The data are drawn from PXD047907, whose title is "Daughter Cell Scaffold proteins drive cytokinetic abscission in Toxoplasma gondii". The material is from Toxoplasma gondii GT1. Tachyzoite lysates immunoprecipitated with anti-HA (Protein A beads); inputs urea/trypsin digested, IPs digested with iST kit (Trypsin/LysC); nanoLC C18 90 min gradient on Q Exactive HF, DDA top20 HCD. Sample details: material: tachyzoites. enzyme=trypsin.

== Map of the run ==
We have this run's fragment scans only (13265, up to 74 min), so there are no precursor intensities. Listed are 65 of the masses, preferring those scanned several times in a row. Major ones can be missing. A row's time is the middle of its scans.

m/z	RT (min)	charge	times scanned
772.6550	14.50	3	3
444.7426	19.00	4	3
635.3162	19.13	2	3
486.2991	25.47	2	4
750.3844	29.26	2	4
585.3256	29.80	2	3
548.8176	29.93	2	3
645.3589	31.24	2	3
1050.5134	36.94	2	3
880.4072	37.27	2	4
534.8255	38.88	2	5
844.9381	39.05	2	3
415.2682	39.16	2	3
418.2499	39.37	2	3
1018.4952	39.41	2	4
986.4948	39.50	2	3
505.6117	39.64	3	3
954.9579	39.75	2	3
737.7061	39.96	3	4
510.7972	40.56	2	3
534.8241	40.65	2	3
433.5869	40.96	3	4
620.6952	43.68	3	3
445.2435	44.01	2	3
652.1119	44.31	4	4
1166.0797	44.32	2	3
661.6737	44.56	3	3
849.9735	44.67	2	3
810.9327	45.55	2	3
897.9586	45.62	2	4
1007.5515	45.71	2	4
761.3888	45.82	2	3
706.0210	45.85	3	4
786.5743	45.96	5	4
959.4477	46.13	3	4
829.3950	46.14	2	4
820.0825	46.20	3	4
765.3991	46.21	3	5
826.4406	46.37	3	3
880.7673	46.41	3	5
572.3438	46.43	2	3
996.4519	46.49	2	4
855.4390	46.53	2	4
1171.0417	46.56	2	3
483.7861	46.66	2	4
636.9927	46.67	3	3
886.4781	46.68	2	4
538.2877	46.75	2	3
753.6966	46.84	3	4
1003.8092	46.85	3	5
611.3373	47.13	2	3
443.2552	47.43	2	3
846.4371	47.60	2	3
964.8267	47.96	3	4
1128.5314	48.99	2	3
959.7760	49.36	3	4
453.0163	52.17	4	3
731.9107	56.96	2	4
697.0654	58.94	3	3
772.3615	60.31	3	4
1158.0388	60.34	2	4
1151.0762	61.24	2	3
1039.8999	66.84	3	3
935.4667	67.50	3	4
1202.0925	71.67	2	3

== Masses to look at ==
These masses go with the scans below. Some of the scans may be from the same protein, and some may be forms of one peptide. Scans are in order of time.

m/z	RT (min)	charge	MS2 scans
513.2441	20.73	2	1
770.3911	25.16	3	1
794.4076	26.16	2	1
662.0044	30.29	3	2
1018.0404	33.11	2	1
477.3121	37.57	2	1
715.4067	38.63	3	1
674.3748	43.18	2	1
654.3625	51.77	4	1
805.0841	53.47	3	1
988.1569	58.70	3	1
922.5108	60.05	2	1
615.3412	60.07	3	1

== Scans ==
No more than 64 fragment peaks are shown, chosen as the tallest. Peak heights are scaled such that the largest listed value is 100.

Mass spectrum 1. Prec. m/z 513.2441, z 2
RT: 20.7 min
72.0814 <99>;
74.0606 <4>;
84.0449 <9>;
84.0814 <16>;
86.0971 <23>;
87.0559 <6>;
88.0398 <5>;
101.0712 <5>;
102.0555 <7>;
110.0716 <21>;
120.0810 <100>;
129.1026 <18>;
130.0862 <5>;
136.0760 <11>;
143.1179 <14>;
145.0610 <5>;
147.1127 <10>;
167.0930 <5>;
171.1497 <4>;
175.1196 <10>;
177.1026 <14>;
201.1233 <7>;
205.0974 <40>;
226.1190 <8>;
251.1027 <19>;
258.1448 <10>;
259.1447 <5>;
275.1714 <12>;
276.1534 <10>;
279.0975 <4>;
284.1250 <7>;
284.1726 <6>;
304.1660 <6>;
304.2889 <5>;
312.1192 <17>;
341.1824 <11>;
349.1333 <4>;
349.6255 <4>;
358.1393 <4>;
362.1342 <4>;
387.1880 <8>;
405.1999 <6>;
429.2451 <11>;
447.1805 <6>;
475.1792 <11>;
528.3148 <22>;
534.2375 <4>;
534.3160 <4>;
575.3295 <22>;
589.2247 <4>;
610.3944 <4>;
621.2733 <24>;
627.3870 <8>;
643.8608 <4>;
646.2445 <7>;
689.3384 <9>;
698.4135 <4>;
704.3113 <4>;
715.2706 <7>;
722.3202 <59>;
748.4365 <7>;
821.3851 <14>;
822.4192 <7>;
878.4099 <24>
Identified fragments:
| m/z | ion |
|---|---|
| 147.1127 | y(1) +K |
| 276.1534 | y(2) +E |
| 405.1999 | y(3) +E |
| 534.2375 | y(4) +E |
| 621.2733 | y(5) +S |
| 722.3202 | y(6) +T |
| 821.3851 | y(7) +V |
| 878.4099 | y(8) +G |
| 205.0974 | b(2) +FG |
| 304.1660 | b(3) +V |
| 129.1026 | y(1)-H2O |
| 130.0862 | y(1)-NH3 |
| 258.1448 | y(2)-H2O |
| 387.1880 | y(3)-H2O |
| 704.3113 | y(6)-H2O |
| 177.1026 | a(2) |
| 201.1233 | internal VT |
| 72.0814 | immonium V |
| 74.0606 | immonium T |
| 84.0449 | immonium E-H2O |
| 84.0814 | immonium K-NH3 |
| 102.0555 | immonium E |
| 120.0810 | immonium F |
Best candidate: FGVTSEEEK, very strong

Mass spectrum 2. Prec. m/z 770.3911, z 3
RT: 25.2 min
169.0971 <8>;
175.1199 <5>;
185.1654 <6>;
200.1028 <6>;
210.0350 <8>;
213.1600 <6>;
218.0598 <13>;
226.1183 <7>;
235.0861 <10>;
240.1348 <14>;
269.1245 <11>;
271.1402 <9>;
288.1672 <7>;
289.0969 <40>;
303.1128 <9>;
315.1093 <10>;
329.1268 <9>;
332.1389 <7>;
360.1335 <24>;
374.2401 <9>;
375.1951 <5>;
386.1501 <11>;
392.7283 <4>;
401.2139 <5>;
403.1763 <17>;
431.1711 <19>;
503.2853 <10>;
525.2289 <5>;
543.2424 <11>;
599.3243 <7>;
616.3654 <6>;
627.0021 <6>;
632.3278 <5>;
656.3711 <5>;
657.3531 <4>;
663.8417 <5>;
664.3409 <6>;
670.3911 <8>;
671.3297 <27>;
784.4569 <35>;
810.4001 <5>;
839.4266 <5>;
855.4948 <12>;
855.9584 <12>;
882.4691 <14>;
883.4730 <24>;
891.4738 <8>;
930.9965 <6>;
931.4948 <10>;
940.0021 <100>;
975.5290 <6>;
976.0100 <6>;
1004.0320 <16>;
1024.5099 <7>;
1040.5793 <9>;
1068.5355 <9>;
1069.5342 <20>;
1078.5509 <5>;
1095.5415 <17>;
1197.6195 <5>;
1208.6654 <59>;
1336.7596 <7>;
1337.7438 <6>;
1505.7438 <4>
Identified fragments:
| m/z | ion |
|---|---|
| 374.2401 | y(3) +NIK |
| 503.2853 | y(4) +E |
| 616.3654 | y(5) +I |
| 784.4569 | y(7) +PA |
| 392.7283 | y(7)^2+ |
| 855.4948 | y(8) +A |
| 1040.5793 | y(10) +GQ |
| 1208.6654 | y(12) +PA |
| 1336.7596 | y(13) +K |
| 855.9584 | y(17)^2+ |
| 891.4738 | y(18)^2+ +A |
| 940.0021 | y(19)^2+ +P |
| 975.5290 | y(20)^2+ +A |
| 1004.0320 | y(21)^2+ +G |
| 303.1128 | b(3) +AAC(cam) |
| 360.1335 | b(4) +G |
| 431.1711 | b(5) +A |
| 882.4691 | y(18)-H2O^2+ |
| 930.9965 | y(19)-H2O^2+ |
| 931.4948 | y(19)-NH3^2+ |
| 332.1389 | a(4) |
| 403.1763 | a(5) |
| 169.0971 | internal AP |
| 200.1028 | internal QA |
| 218.0598 | internal C(cam)G |
| 226.1183 | internal GAP |
| 240.1348 | internal APA |
| 289.0969 | internal AC(cam)G |
| 386.1501 | internal C(cam)GAP |
| 543.2424 | internal PAGSTE |
Best candidate: AAC(cam)GAPAGSTEKPAGQAPAIENIK, very strong

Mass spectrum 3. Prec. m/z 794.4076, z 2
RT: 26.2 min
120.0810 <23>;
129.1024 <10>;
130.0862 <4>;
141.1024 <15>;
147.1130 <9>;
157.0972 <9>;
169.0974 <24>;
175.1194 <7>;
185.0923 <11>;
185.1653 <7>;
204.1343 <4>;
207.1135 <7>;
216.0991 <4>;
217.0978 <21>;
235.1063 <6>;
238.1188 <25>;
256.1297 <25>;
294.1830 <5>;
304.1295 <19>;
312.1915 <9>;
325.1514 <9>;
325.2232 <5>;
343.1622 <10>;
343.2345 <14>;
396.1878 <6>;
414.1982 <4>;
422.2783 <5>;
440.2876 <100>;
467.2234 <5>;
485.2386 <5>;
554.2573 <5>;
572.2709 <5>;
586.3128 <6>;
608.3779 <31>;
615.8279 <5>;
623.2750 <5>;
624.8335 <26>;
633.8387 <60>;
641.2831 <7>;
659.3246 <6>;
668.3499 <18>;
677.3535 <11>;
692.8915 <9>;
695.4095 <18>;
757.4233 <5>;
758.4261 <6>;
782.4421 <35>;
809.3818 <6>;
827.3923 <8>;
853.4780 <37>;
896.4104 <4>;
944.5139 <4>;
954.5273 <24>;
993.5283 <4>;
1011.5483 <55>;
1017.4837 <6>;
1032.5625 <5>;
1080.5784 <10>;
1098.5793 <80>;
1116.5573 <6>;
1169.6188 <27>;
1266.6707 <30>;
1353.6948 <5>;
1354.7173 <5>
Identified fragments:
| m/z | ion |
|---|---|
| 147.1130 | y(1) +K |
| 343.2345 | y(3) +PV |
| 440.2876 | y(4) +P |
| 608.3779 | y(6) +PA |
| 695.4095 | y(7) +S |
| 782.4421 | y(8) +S |
| 853.4780 | y(9) +A |
| 954.5273 | y(10) +T |
| 1011.5483 | y(11) +G |
| 1098.5793 | y(12) +S |
| 1169.6188 | y(13) +A |
| 1266.6707 | y(14) +P |
| 633.8387 | y(14)^2+ |
| 1353.6948 | y(15) +S |
| 677.3535 | y(15)^2+ |
| 235.1063 | b(2) +FS |
| 129.1024 | y(1)-H2O |
| 130.0862 | y(1)-NH3 |
| 325.2232 | y(3)-H2O |
| 422.2783 | y(4)-H2O |
| 1080.5784 | y(12)-H2O |
| 624.8335 | y(14)-H2O^2+ |
| 668.3499 | y(15)-H2O^2+ |
| 217.0978 | b(2)-H2O |
| 304.1295 | b(3)-H2O |
| 207.1135 | a(2) |
| 141.1024 | internal PA-CO |
| 157.0972 | internal SP-CO |
| 169.0974 | internal PA |
| 185.0923 | internal SP |
| 216.0991 | internal ASG |
| 238.1188 | internal SPA-H2O |
| 256.1297 | internal SPA |
| 294.1830 | internal PPV |
| 343.1622 | internal SSPA |
| 414.1982 | internal PASGT |
| 485.2386 | internal PASGTA |
| 120.0810 | immonium F |
Best candidate: FSSPASGTASSPAPPVK, very strong

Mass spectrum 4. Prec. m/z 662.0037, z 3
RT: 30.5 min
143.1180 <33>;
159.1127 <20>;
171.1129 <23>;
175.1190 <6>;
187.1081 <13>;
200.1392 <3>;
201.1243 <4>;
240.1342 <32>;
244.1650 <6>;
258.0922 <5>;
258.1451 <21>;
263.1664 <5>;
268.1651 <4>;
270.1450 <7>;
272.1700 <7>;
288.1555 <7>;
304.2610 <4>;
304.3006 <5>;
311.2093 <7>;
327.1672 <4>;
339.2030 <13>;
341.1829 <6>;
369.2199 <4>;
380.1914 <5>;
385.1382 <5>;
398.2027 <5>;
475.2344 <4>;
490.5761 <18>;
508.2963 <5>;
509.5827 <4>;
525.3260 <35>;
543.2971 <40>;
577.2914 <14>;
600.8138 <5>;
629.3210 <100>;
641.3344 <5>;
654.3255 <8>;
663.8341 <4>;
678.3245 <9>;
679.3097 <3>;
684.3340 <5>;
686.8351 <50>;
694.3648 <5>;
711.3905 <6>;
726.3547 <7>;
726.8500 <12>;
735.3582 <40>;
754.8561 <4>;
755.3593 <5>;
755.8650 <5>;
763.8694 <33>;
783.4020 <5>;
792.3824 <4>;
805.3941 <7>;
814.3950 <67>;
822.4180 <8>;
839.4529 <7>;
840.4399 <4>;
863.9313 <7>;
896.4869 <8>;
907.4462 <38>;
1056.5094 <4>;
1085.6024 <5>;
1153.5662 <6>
Identified fragments: none
Best candidate: no reliable match

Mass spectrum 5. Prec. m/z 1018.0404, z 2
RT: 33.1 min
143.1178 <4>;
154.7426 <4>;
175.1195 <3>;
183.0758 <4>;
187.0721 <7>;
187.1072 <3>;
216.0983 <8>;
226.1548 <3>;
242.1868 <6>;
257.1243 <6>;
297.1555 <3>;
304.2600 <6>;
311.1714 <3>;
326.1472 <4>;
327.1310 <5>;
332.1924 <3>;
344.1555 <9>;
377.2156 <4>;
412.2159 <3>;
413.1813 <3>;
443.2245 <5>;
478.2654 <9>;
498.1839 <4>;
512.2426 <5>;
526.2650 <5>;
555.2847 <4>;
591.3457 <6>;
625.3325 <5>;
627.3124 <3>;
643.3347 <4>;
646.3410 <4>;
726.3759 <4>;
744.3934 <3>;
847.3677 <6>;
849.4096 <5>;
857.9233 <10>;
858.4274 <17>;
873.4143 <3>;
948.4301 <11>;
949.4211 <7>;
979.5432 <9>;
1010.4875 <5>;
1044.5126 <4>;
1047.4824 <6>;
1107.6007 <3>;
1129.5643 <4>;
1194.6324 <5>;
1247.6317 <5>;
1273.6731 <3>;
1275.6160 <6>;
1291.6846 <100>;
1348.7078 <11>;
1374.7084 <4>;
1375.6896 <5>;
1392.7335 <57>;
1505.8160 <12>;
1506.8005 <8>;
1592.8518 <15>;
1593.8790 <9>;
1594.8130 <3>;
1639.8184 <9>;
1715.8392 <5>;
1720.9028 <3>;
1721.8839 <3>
Identified fragments:
| m/z | ion |
|---|---|
| 175.1195 | y(1) +R |
| 377.2156 | y(3) +TT |
| 478.2654 | y(4) +T |
| 591.3457 | y(5) +L |
| 979.5432 | y(9) |
| 1107.6007 | y(10) +Q |
| 1194.6324 | y(11) +S |
| 1291.6846 | y(12) +P |
| 646.3410 | y(12)^2+ |
| 1392.7335 | y(13) +T |
| 1505.8160 | y(14) +I |
| 1592.8518 | y(15) +S |
| 1720.9028 | y(16) +Q |
| 187.1072 | b(2) +VS |
| 443.2245 | b(4) +QQ |
| 643.3347 | b(6) +SI |
| 744.3934 | b(7) +T |
| 1273.6731 | y(12)-H2O |
| 1374.7084 | y(13)-H2O |
| 297.1555 | b(3)-H2O |
| 512.2426 | b(5)-H2O |
| 625.3325 | b(6)-H2O |
| 726.3759 | b(7)-H2O |
| 216.0983 | internal SQ |
| 257.1243 | internal QQ |
| 326.1472 | internal SQQ-H2O |
| 344.1555 | internal SQQ |
Best candidate: VSQQSITPSQSSTLLTTTR, very strong

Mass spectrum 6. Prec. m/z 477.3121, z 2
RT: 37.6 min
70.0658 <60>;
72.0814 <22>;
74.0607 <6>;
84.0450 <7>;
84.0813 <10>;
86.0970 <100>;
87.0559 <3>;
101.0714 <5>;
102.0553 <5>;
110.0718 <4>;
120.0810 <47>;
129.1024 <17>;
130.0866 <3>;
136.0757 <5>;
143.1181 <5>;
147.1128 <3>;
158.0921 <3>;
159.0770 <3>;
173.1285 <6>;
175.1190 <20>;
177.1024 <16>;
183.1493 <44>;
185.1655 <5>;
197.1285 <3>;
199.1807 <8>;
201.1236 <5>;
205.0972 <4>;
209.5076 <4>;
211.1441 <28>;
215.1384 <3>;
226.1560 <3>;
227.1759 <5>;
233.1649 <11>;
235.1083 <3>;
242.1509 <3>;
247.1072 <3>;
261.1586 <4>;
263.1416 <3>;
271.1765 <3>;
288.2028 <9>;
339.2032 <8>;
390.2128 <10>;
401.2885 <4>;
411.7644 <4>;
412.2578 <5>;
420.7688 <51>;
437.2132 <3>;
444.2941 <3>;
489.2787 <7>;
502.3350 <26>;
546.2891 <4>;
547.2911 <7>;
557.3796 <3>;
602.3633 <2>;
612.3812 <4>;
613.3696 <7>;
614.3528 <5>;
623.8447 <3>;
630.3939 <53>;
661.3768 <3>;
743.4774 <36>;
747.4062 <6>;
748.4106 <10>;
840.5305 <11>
Identified fragments:
| m/z | ion |
|---|---|
| 175.1190 | y(1) +R |
| 288.2028 | y(2) +L |
| 401.2885 | y(3) +I |
| 502.3350 | y(4) +T |
| 630.3939 | y(5) +Q |
| 743.4774 | y(6) +L |
| 840.5305 | y(7) +P |
| 420.7688 | y(7)^2+ |
| 211.1441 | b(2) +LP |
| 158.0921 | y(1)-NH3 |
| 271.1765 | y(2)-NH3 |
| 612.3812 | y(5)-H2O |
| 613.3696 | y(5)-NH3 |
| 411.7644 | y(7)-H2O^2+ |
| 412.2578 | y(7)-NH3^2+ |
| 183.1493 | a(2) |
| 197.1285 | internal TI-H2O |
| 199.1807 | internal IL-CO |
| 215.1384 | internal TI |
| 227.1759 | internal IL |
| 242.1509 | internal LQ |
| 339.2032 | internal PLQ |
| 70.0658 | immonium P |
| 74.0607 | immonium T |
| 84.0450 | immonium Q-NH3 |
| 86.0970 | immonium L/I |
| 101.0714 | immonium Q |
Best candidate: LPLQTILR, very strong

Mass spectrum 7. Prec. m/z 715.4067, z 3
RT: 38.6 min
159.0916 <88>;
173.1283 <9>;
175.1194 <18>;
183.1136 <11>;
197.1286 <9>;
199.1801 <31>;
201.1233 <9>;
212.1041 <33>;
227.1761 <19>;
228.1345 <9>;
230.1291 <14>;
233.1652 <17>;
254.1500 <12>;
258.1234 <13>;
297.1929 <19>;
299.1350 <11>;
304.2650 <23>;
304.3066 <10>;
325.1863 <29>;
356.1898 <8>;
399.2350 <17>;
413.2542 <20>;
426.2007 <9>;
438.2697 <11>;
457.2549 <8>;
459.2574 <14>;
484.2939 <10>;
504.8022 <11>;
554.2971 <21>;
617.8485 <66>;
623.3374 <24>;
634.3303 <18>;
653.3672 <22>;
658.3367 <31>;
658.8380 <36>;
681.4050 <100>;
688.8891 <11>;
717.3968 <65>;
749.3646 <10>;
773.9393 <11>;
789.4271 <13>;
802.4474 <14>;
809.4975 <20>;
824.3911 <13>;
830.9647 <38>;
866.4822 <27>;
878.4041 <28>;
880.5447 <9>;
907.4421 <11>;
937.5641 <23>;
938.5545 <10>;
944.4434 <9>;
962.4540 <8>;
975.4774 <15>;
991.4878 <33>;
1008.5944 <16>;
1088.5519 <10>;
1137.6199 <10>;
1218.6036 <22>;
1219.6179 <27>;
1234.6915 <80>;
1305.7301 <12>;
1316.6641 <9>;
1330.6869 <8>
Identified fragments:
| m/z | ion |
|---|---|
| 175.1194 | y(1) +R |
| 681.4050 | y(7) |
| 809.4975 | y(8) +K |
| 880.5447 | y(9) +A |
| 937.5641 | y(10) +G |
| 1008.5944 | y(11) +A |
| 504.8022 | y(11)^2+ |
| 1234.6915 | y(13) +PE |
| 617.8485 | y(13)^2+ |
| 1305.7301 | y(14) +A |
| 653.3672 | y(14)^2+ |
| 688.8891 | y(15)^2+ +A |
| 717.3968 | y(16)^2+ +G |
| 773.9393 | y(17)^2+ +I |
| 802.4474 | y(18)^2+ +G |
| 830.9647 | y(19)^2+ +G |
| 866.4822 | y(20)^2+ +A |
| 227.1761 | b(2) +LL |
| 413.2542 | b(3) +W |
| 484.2939 | b(4) +A |
| 399.2350 | y(4)-NH3 |
| 199.1801 | a(2) |
| 228.1345 | internal GGI |
| 230.1291 | internal WA-CO |
| 258.1234 | internal WA |
| 297.1929 | internal AKP |
| 426.2007 | internal PEAGA |
| 554.2971 | internal PEAGAK |
| 159.0916 | immonium W |
Best candidate: LLWAGGIGAAPEAGAKPPAGIAR, very strong

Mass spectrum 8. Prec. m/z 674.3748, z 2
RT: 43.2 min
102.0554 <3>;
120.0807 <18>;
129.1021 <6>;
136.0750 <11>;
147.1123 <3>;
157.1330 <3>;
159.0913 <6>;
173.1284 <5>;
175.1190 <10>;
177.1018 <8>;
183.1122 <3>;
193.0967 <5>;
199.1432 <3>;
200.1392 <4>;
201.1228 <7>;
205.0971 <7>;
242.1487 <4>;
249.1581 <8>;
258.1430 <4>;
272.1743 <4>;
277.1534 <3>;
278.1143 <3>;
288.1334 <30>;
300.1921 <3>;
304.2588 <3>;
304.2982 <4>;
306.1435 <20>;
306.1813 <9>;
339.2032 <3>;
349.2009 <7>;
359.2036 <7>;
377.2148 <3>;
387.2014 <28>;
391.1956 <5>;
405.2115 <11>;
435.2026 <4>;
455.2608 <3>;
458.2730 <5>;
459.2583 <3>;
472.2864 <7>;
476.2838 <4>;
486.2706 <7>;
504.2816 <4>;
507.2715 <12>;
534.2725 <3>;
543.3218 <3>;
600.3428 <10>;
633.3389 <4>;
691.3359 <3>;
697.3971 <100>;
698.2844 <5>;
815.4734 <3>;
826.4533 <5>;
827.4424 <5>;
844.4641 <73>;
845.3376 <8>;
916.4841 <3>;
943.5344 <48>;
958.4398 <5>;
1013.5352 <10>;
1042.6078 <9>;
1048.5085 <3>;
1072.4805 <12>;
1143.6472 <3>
Identified fragments:
| m/z | ion |
|---|---|
| 175.1190 | y(1) +R |
| 472.2864 | y(4) +PLS |
| 543.3218 | y(5) +A |
| 600.3428 | y(6) +G |
| 697.3971 | y(7) +P |
| 349.2009 | y(7)^2+ |
| 844.4641 | y(8) +F |
| 943.5344 | y(9) +V |
| 1042.6078 | y(10) +V |
| 1143.6472 | y(11) +T |
| 205.0971 | b(2) +GF |
| 306.1435 | b(3) +T |
| 405.2115 | b(4) +V |
| 504.2816 | b(5) +V |
| 455.2608 | y(4)-NH3 |
| 826.4533 | y(8)-H2O |
| 827.4424 | y(8)-NH3 |
| 288.1334 | b(3)-H2O |
| 387.2014 | b(4)-H2O |
| 486.2706 | b(5)-H2O |
| 633.3389 | b(6)-H2O |
| 177.1018 | a(2) |
| 377.2148 | a(4) |
| 476.2838 | a(5) |
| 173.1284 | internal TV-CO |
| 183.1122 | internal TV-H2O |
| 199.1432 | internal VV |
| 201.1228 | internal TV |
| 300.1921 | internal TVV |
| 339.2032 | internal GAPL |
| 120.0807 | immonium F |
Best candidate: GFTVVFPGAPLSR, very strong

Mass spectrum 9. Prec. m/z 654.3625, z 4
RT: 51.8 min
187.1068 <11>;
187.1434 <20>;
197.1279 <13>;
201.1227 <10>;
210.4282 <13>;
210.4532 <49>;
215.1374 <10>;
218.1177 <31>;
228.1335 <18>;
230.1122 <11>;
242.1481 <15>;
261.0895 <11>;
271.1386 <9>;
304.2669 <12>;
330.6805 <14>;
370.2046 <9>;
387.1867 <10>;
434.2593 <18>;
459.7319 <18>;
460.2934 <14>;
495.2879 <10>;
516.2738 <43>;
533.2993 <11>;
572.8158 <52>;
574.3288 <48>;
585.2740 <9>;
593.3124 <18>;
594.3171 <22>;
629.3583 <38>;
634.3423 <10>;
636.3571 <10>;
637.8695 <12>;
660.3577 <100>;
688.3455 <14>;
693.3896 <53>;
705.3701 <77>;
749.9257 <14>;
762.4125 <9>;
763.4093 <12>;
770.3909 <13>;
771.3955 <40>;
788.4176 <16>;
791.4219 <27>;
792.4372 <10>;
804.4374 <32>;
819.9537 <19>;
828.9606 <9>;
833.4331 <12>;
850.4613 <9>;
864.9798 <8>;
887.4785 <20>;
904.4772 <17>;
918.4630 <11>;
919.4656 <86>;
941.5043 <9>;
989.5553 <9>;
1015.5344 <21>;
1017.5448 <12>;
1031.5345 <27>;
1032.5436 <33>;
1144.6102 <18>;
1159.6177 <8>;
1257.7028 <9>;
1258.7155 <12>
Identified fragments:
| m/z | ion |
|---|---|
| 434.2593 | y(4) |
| 660.3577 | y(6) +PE |
| 330.6805 | y(6)^2+ |
| 788.4176 | y(7) +Q |
| 887.4785 | y(8) +V |
| 1015.5344 | y(10) +GA |
| 187.1068 | b(2) +VS |
| 918.4630 | b(8) |
| 459.7319 | b(8)^2+ |
| 1031.5345 | b(9) +L |
| 516.2738 | b(9)^2+ |
| 1144.6102 | b(10) +L |
| 572.8158 | b(10)^2+ |
| 1257.7028 | b(11) +L |
| 629.3583 | b(11)^2+ |
| 693.3896 | b(12)^2+ +Q |
| 749.9257 | b(13)^2+ +L |
| 828.9606 | b(15)^2+ +TG |
| 770.3909 | y(7)-H2O |
| 771.3955 | y(7)-NH3 |
| 819.9537 | b(15)-H2O^2+ |
| 187.1434 | internal LT-CO |
| 197.1279 | internal LT-H2O |
| 201.1227 | internal VT |
| 215.1374 | internal LT |
| 228.1335 | internal VQ |
| 230.1122 | internal TGA |
| 242.1481 | internal LQ |
| 1258.7155 | b(11) isotope |
Best candidate: VSSHWLHALLLQLTGAVQPESVTK, very strong
Probable second peptide in the scan: EMIQTGISAIDVMNSVVR, charge 3, m/z 655.00; its peaks: b(2) 261.0895, y(5) 574.3288, y(6) 705.3701, y(7) 804.4374, y(8) 919.4656, y(9) 1032.5436

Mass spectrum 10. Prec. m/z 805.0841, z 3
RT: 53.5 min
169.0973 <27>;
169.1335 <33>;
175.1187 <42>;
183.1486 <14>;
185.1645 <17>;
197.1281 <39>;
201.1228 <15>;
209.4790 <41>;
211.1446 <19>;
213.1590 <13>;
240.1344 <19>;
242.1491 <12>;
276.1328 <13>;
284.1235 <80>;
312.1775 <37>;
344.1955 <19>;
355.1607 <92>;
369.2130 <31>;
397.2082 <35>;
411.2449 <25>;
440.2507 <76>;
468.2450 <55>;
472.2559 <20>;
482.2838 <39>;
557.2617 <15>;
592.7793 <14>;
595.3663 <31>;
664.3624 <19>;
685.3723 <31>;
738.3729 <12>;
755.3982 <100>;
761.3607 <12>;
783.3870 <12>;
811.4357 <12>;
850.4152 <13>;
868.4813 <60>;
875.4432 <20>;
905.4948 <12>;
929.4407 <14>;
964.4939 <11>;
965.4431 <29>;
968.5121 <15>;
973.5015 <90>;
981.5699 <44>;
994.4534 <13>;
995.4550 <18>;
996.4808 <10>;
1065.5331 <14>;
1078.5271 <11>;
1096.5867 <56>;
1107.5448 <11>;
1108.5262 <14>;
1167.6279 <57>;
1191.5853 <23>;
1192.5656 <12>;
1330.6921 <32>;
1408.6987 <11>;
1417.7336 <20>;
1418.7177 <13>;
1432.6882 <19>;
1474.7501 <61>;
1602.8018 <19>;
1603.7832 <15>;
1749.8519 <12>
Identified fragments:
| m/z | ion |
|---|---|
| 175.1187 | y(1) +R |
| 312.1775 | y(2) +H |
| 411.2449 | y(3) +V |
| 482.2838 | y(4) +A |
| 595.3663 | y(5) +L |
| 755.3982 | y(6) +C(cam) |
| 868.4813 | y(7) +L |
| 981.5699 | y(8) +L |
| 1096.5867 | y(9) +D |
| 1167.6279 | y(10) +A |
| 1330.6921 | y(11) +Y |
| 1417.7336 | y(12) +S |
| 1474.7501 | y(13) +G |
| 1602.8018 | y(14) +Q |
| 875.4432 | y(15)^2+ +F |
| 973.5015 | y(17)^2+ +PV |
| 169.0973 | b(2) +AP |
| 240.1344 | b(3) +A |
| 355.1607 | b(4) +D |
| 468.2450 | b(5) +I |
| 664.3624 | b(7) +PV |
| 811.4357 | b(8) +F |
| 1432.6882 | b(14) |
| 738.3729 | y(6)-NH3 |
| 964.4939 | y(17)-H2O^2+ |
| 1065.5331 | b(11)-H2O |
| 440.2507 | a(5) |
| 169.1335 | internal PV-CO |
| 183.1486 | internal IP-CO |
| 197.1281 | internal PV |
| 211.1446 | internal IP |
| 276.1328 | internal FQ |
| 284.1235 | internal PAD |
| 344.1955 | internal PVF |
| 397.2082 | internal PADI |
| 472.2559 | internal PVFQ |
Best candidate: APADIPVFQGSYADLLC(cam)LAVHR, very strong

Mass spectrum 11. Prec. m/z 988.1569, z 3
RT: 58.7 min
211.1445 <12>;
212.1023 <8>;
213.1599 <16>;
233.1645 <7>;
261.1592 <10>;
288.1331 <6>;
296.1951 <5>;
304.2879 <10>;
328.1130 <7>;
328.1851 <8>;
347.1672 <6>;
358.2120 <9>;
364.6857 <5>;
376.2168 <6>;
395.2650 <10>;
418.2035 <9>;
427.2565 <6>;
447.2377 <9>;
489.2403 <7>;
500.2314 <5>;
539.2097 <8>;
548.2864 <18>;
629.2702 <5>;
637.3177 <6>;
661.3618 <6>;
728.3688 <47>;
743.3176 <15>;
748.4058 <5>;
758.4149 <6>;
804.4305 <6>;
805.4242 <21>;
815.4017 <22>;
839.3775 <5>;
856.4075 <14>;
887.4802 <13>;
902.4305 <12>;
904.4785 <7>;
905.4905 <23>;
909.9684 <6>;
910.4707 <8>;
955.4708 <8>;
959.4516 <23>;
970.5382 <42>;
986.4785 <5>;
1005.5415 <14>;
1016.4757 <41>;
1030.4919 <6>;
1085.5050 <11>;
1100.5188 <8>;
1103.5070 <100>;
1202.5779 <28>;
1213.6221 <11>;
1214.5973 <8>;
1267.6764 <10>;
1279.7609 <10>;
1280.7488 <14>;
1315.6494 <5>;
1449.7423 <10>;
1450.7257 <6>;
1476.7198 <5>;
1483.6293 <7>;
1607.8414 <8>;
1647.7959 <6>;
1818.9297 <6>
Identified fragments:
| m/z | ion |
|---|---|
| 347.1672 | y(3) +GDR |
| 418.2035 | y(4) +A |
| 489.2403 | y(5) +A |
| 728.3688 | y(8) +PAA |
| 364.6857 | y(8)^2+ |
| 815.4017 | y(9) +S |
| 902.4305 | y(10) +S |
| 959.4516 | y(11) +G |
| 1016.4757 | y(12) +G |
| 1103.5070 | y(13) +S |
| 1202.5779 | y(14) +V |
| 1315.6494 | y(15) +L |
| 261.1592 | b(2) +IF |
| 447.2377 | b(3) +W |
| 548.2864 | b(4) +T |
| 758.4149 | b(6) +PL |
| 905.4905 | b(7) +F |
| 1647.7959 | b(14) |
| 500.2314 | y(12)-NH3^2+ |
| 1085.5050 | y(13)-H2O |
| 887.4802 | b(7)-H2O |
| 233.1645 | a(2) |
| 211.1445 | internal PL |
| 213.1599 | internal LV |
| 288.1331 | internal WT |
| 358.2120 | internal PLF |
Best candidate: IFWTPLFPLSSDENLVSGGSSPAAAAGDR, very strong

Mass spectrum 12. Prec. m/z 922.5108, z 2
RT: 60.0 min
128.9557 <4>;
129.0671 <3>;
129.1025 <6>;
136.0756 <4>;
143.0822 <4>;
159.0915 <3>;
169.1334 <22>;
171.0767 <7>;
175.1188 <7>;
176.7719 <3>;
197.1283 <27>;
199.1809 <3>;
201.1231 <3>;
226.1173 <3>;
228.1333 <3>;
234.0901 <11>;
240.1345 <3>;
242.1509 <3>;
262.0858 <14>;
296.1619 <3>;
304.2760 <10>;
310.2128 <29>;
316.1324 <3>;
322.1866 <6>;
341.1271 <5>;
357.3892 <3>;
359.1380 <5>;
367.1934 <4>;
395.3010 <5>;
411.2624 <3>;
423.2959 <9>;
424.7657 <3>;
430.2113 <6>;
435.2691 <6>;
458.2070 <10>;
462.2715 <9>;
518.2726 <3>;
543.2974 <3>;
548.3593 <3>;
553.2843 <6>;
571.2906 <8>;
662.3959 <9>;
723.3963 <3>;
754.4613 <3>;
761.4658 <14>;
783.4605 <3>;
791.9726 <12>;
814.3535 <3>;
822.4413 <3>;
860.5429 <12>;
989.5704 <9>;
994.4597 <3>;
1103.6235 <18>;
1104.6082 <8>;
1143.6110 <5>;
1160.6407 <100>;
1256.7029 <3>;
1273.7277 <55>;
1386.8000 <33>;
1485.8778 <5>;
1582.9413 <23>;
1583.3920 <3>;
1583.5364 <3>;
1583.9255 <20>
Identified fragments:
| m/z | ion |
|---|---|
| 175.1188 | y(1) +R |
| 322.1866 | y(2) +F |
| 435.2691 | y(3) +L |
| 548.3593 | y(4) +L |
| 662.3959 | y(5) +N |
| 761.4658 | y(6) +V |
| 860.5429 | y(7) +V |
| 989.5704 | y(8) +E |
| 1103.6235 | y(9) +N |
| 1160.6407 | y(10) +G |
| 1273.7277 | y(11) +L |
| 1386.8000 | y(12) +L |
| 1485.8778 | y(13) +V |
| 1582.9413 | y(14) +P |
| 791.9726 | y(14)^2+ |
| 262.0858 | b(2) +C(cam)T |
| 359.1380 | b(3) +P |
| 458.2070 | b(4) +V |
| 571.2906 | b(5) +L |
| 1143.6110 | y(10)-NH3 |
| 1256.7029 | y(11)-NH3 |
| 783.4605 | y(14)-NH3^2+ |
| 341.1271 | b(3)-H2O |
| 553.2843 | b(5)-H2O |
| 234.0901 | a(2) |
| 430.2113 | a(4) |
| 543.2974 | a(5) |
| 169.1334 | internal PV-CO |
| 197.1283 | internal PV |
| 228.1333 | internal NL |
| 310.2128 | internal PVL |
| 411.2624 | internal TPVL |
| 423.2959 | internal PVLL |
Best candidate: C(cam)TPVLLGNEVVNLLFR, very strong

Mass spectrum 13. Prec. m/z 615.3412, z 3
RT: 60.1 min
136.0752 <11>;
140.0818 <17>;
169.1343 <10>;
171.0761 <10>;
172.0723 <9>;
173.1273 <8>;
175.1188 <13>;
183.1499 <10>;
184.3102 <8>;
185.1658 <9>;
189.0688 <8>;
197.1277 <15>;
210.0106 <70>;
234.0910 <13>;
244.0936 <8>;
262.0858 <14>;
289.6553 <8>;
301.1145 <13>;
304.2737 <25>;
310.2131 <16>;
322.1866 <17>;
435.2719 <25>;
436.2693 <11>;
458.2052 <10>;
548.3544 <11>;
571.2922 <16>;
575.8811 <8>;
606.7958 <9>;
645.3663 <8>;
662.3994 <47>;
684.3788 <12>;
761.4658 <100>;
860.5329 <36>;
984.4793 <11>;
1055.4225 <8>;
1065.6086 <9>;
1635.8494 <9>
Same neutral mass as scan 12, at another charge and at about the same time. Shared peaks include scan 12's b(5), y(1), y(2), y(3), y(4), y(5), y(6) and y(7).
Identified fragments:
| m/z | ion |
|---|---|
| 175.1188 | y(1) +R |
| 322.1866 | y(2) +F |
| 435.2719 | y(3) +L |
| 548.3544 | y(4) +L |
| 662.3994 | y(5) +N |
| 761.4658 | y(6) +V |
| 860.5329 | y(7) +V |
| 262.0858 | b(2) +C(cam)T |
| 458.2052 | b(4) +PV |
| 571.2922 | b(5) +L |
| 684.3788 | b(6) +L |
| 984.4793 | b(9) +GNE |
| 645.3663 | y(5)-NH3 |
| 234.0910 | a(2) |
| 169.1343 | internal PV-CO |
| 172.0723 | internal GN |
| 197.1277 | internal PV |
| 244.0936 | internal NE |
| 301.1145 | internal GNE |
| 310.2131 | internal PVL |
Best candidate: C(cam)TPVLLGNEVVNLLFR, very strong

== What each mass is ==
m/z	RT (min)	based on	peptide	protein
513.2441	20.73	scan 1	FGVTSEEEK	SAP domain-containing protein (S7W3P9)
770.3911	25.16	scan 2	AAC(cam)GAPAGSTEKPAGQAPAIENIK	SAP domain-containing protein (S7W3P9)
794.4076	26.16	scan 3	FSSPASGTASSPAPPVK	SAP domain-containing protein (S7W3P9)
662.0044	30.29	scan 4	unassigned	-
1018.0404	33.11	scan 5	VSQQSITPSQSSTLLTTTR	High-temperature-induced dauer-formation protein (S7URK2)
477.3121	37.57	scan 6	LPLQTILR	High-temperature-induced dauer-formation protein (S7URK2)
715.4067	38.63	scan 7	LLWAGGIGAAPEAGAKPPAGIAR	High-temperature-induced dauer-formation protein (S7URK2)
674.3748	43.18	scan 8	GFTVVFPGAPLSR	High-temperature-induced dauer-formation protein (S7URK2)
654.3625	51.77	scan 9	VSSHWLHALLLQLTGAVQPESVTK	Transmembrane protein (S7UVX0)
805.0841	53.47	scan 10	APADIPVFQGSYADLLC(cam)LAVHR	High-temperature-induced dauer-formation protein (S7URK2)
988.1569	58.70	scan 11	IFWTPLFPLSSDENLVSGGSSPAAAAGDR	High-temperature-induced dauer-formation protein (S7URK2)
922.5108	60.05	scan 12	C(cam)TPVLLGNEVVNLLFR	High-temperature-induced dauer-formation protein (S7URK2)
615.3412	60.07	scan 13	C(cam)TPVLLGNEVVNLLFR	High-temperature-induced dauer-formation protein (S7URK2)

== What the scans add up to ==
- Scans 1, 2 and 3: 3 peptides of SAP domain-containing protein (TGGT1_202870, S7W3P9). These scans cover residues 234-257, 358-366 and 374-390 of its 394 residues.
- Scans 5, 6, 7, 8, 10, 11, 12 and 13: 7 peptides of High-temperature-induced dauer-formation protein (TGGT1_235490, S7URK2). These scans cover residues 92-110, 129-157, 235-250, 256-268, 283-305, 603-624 and 828-835 of its 923 residues.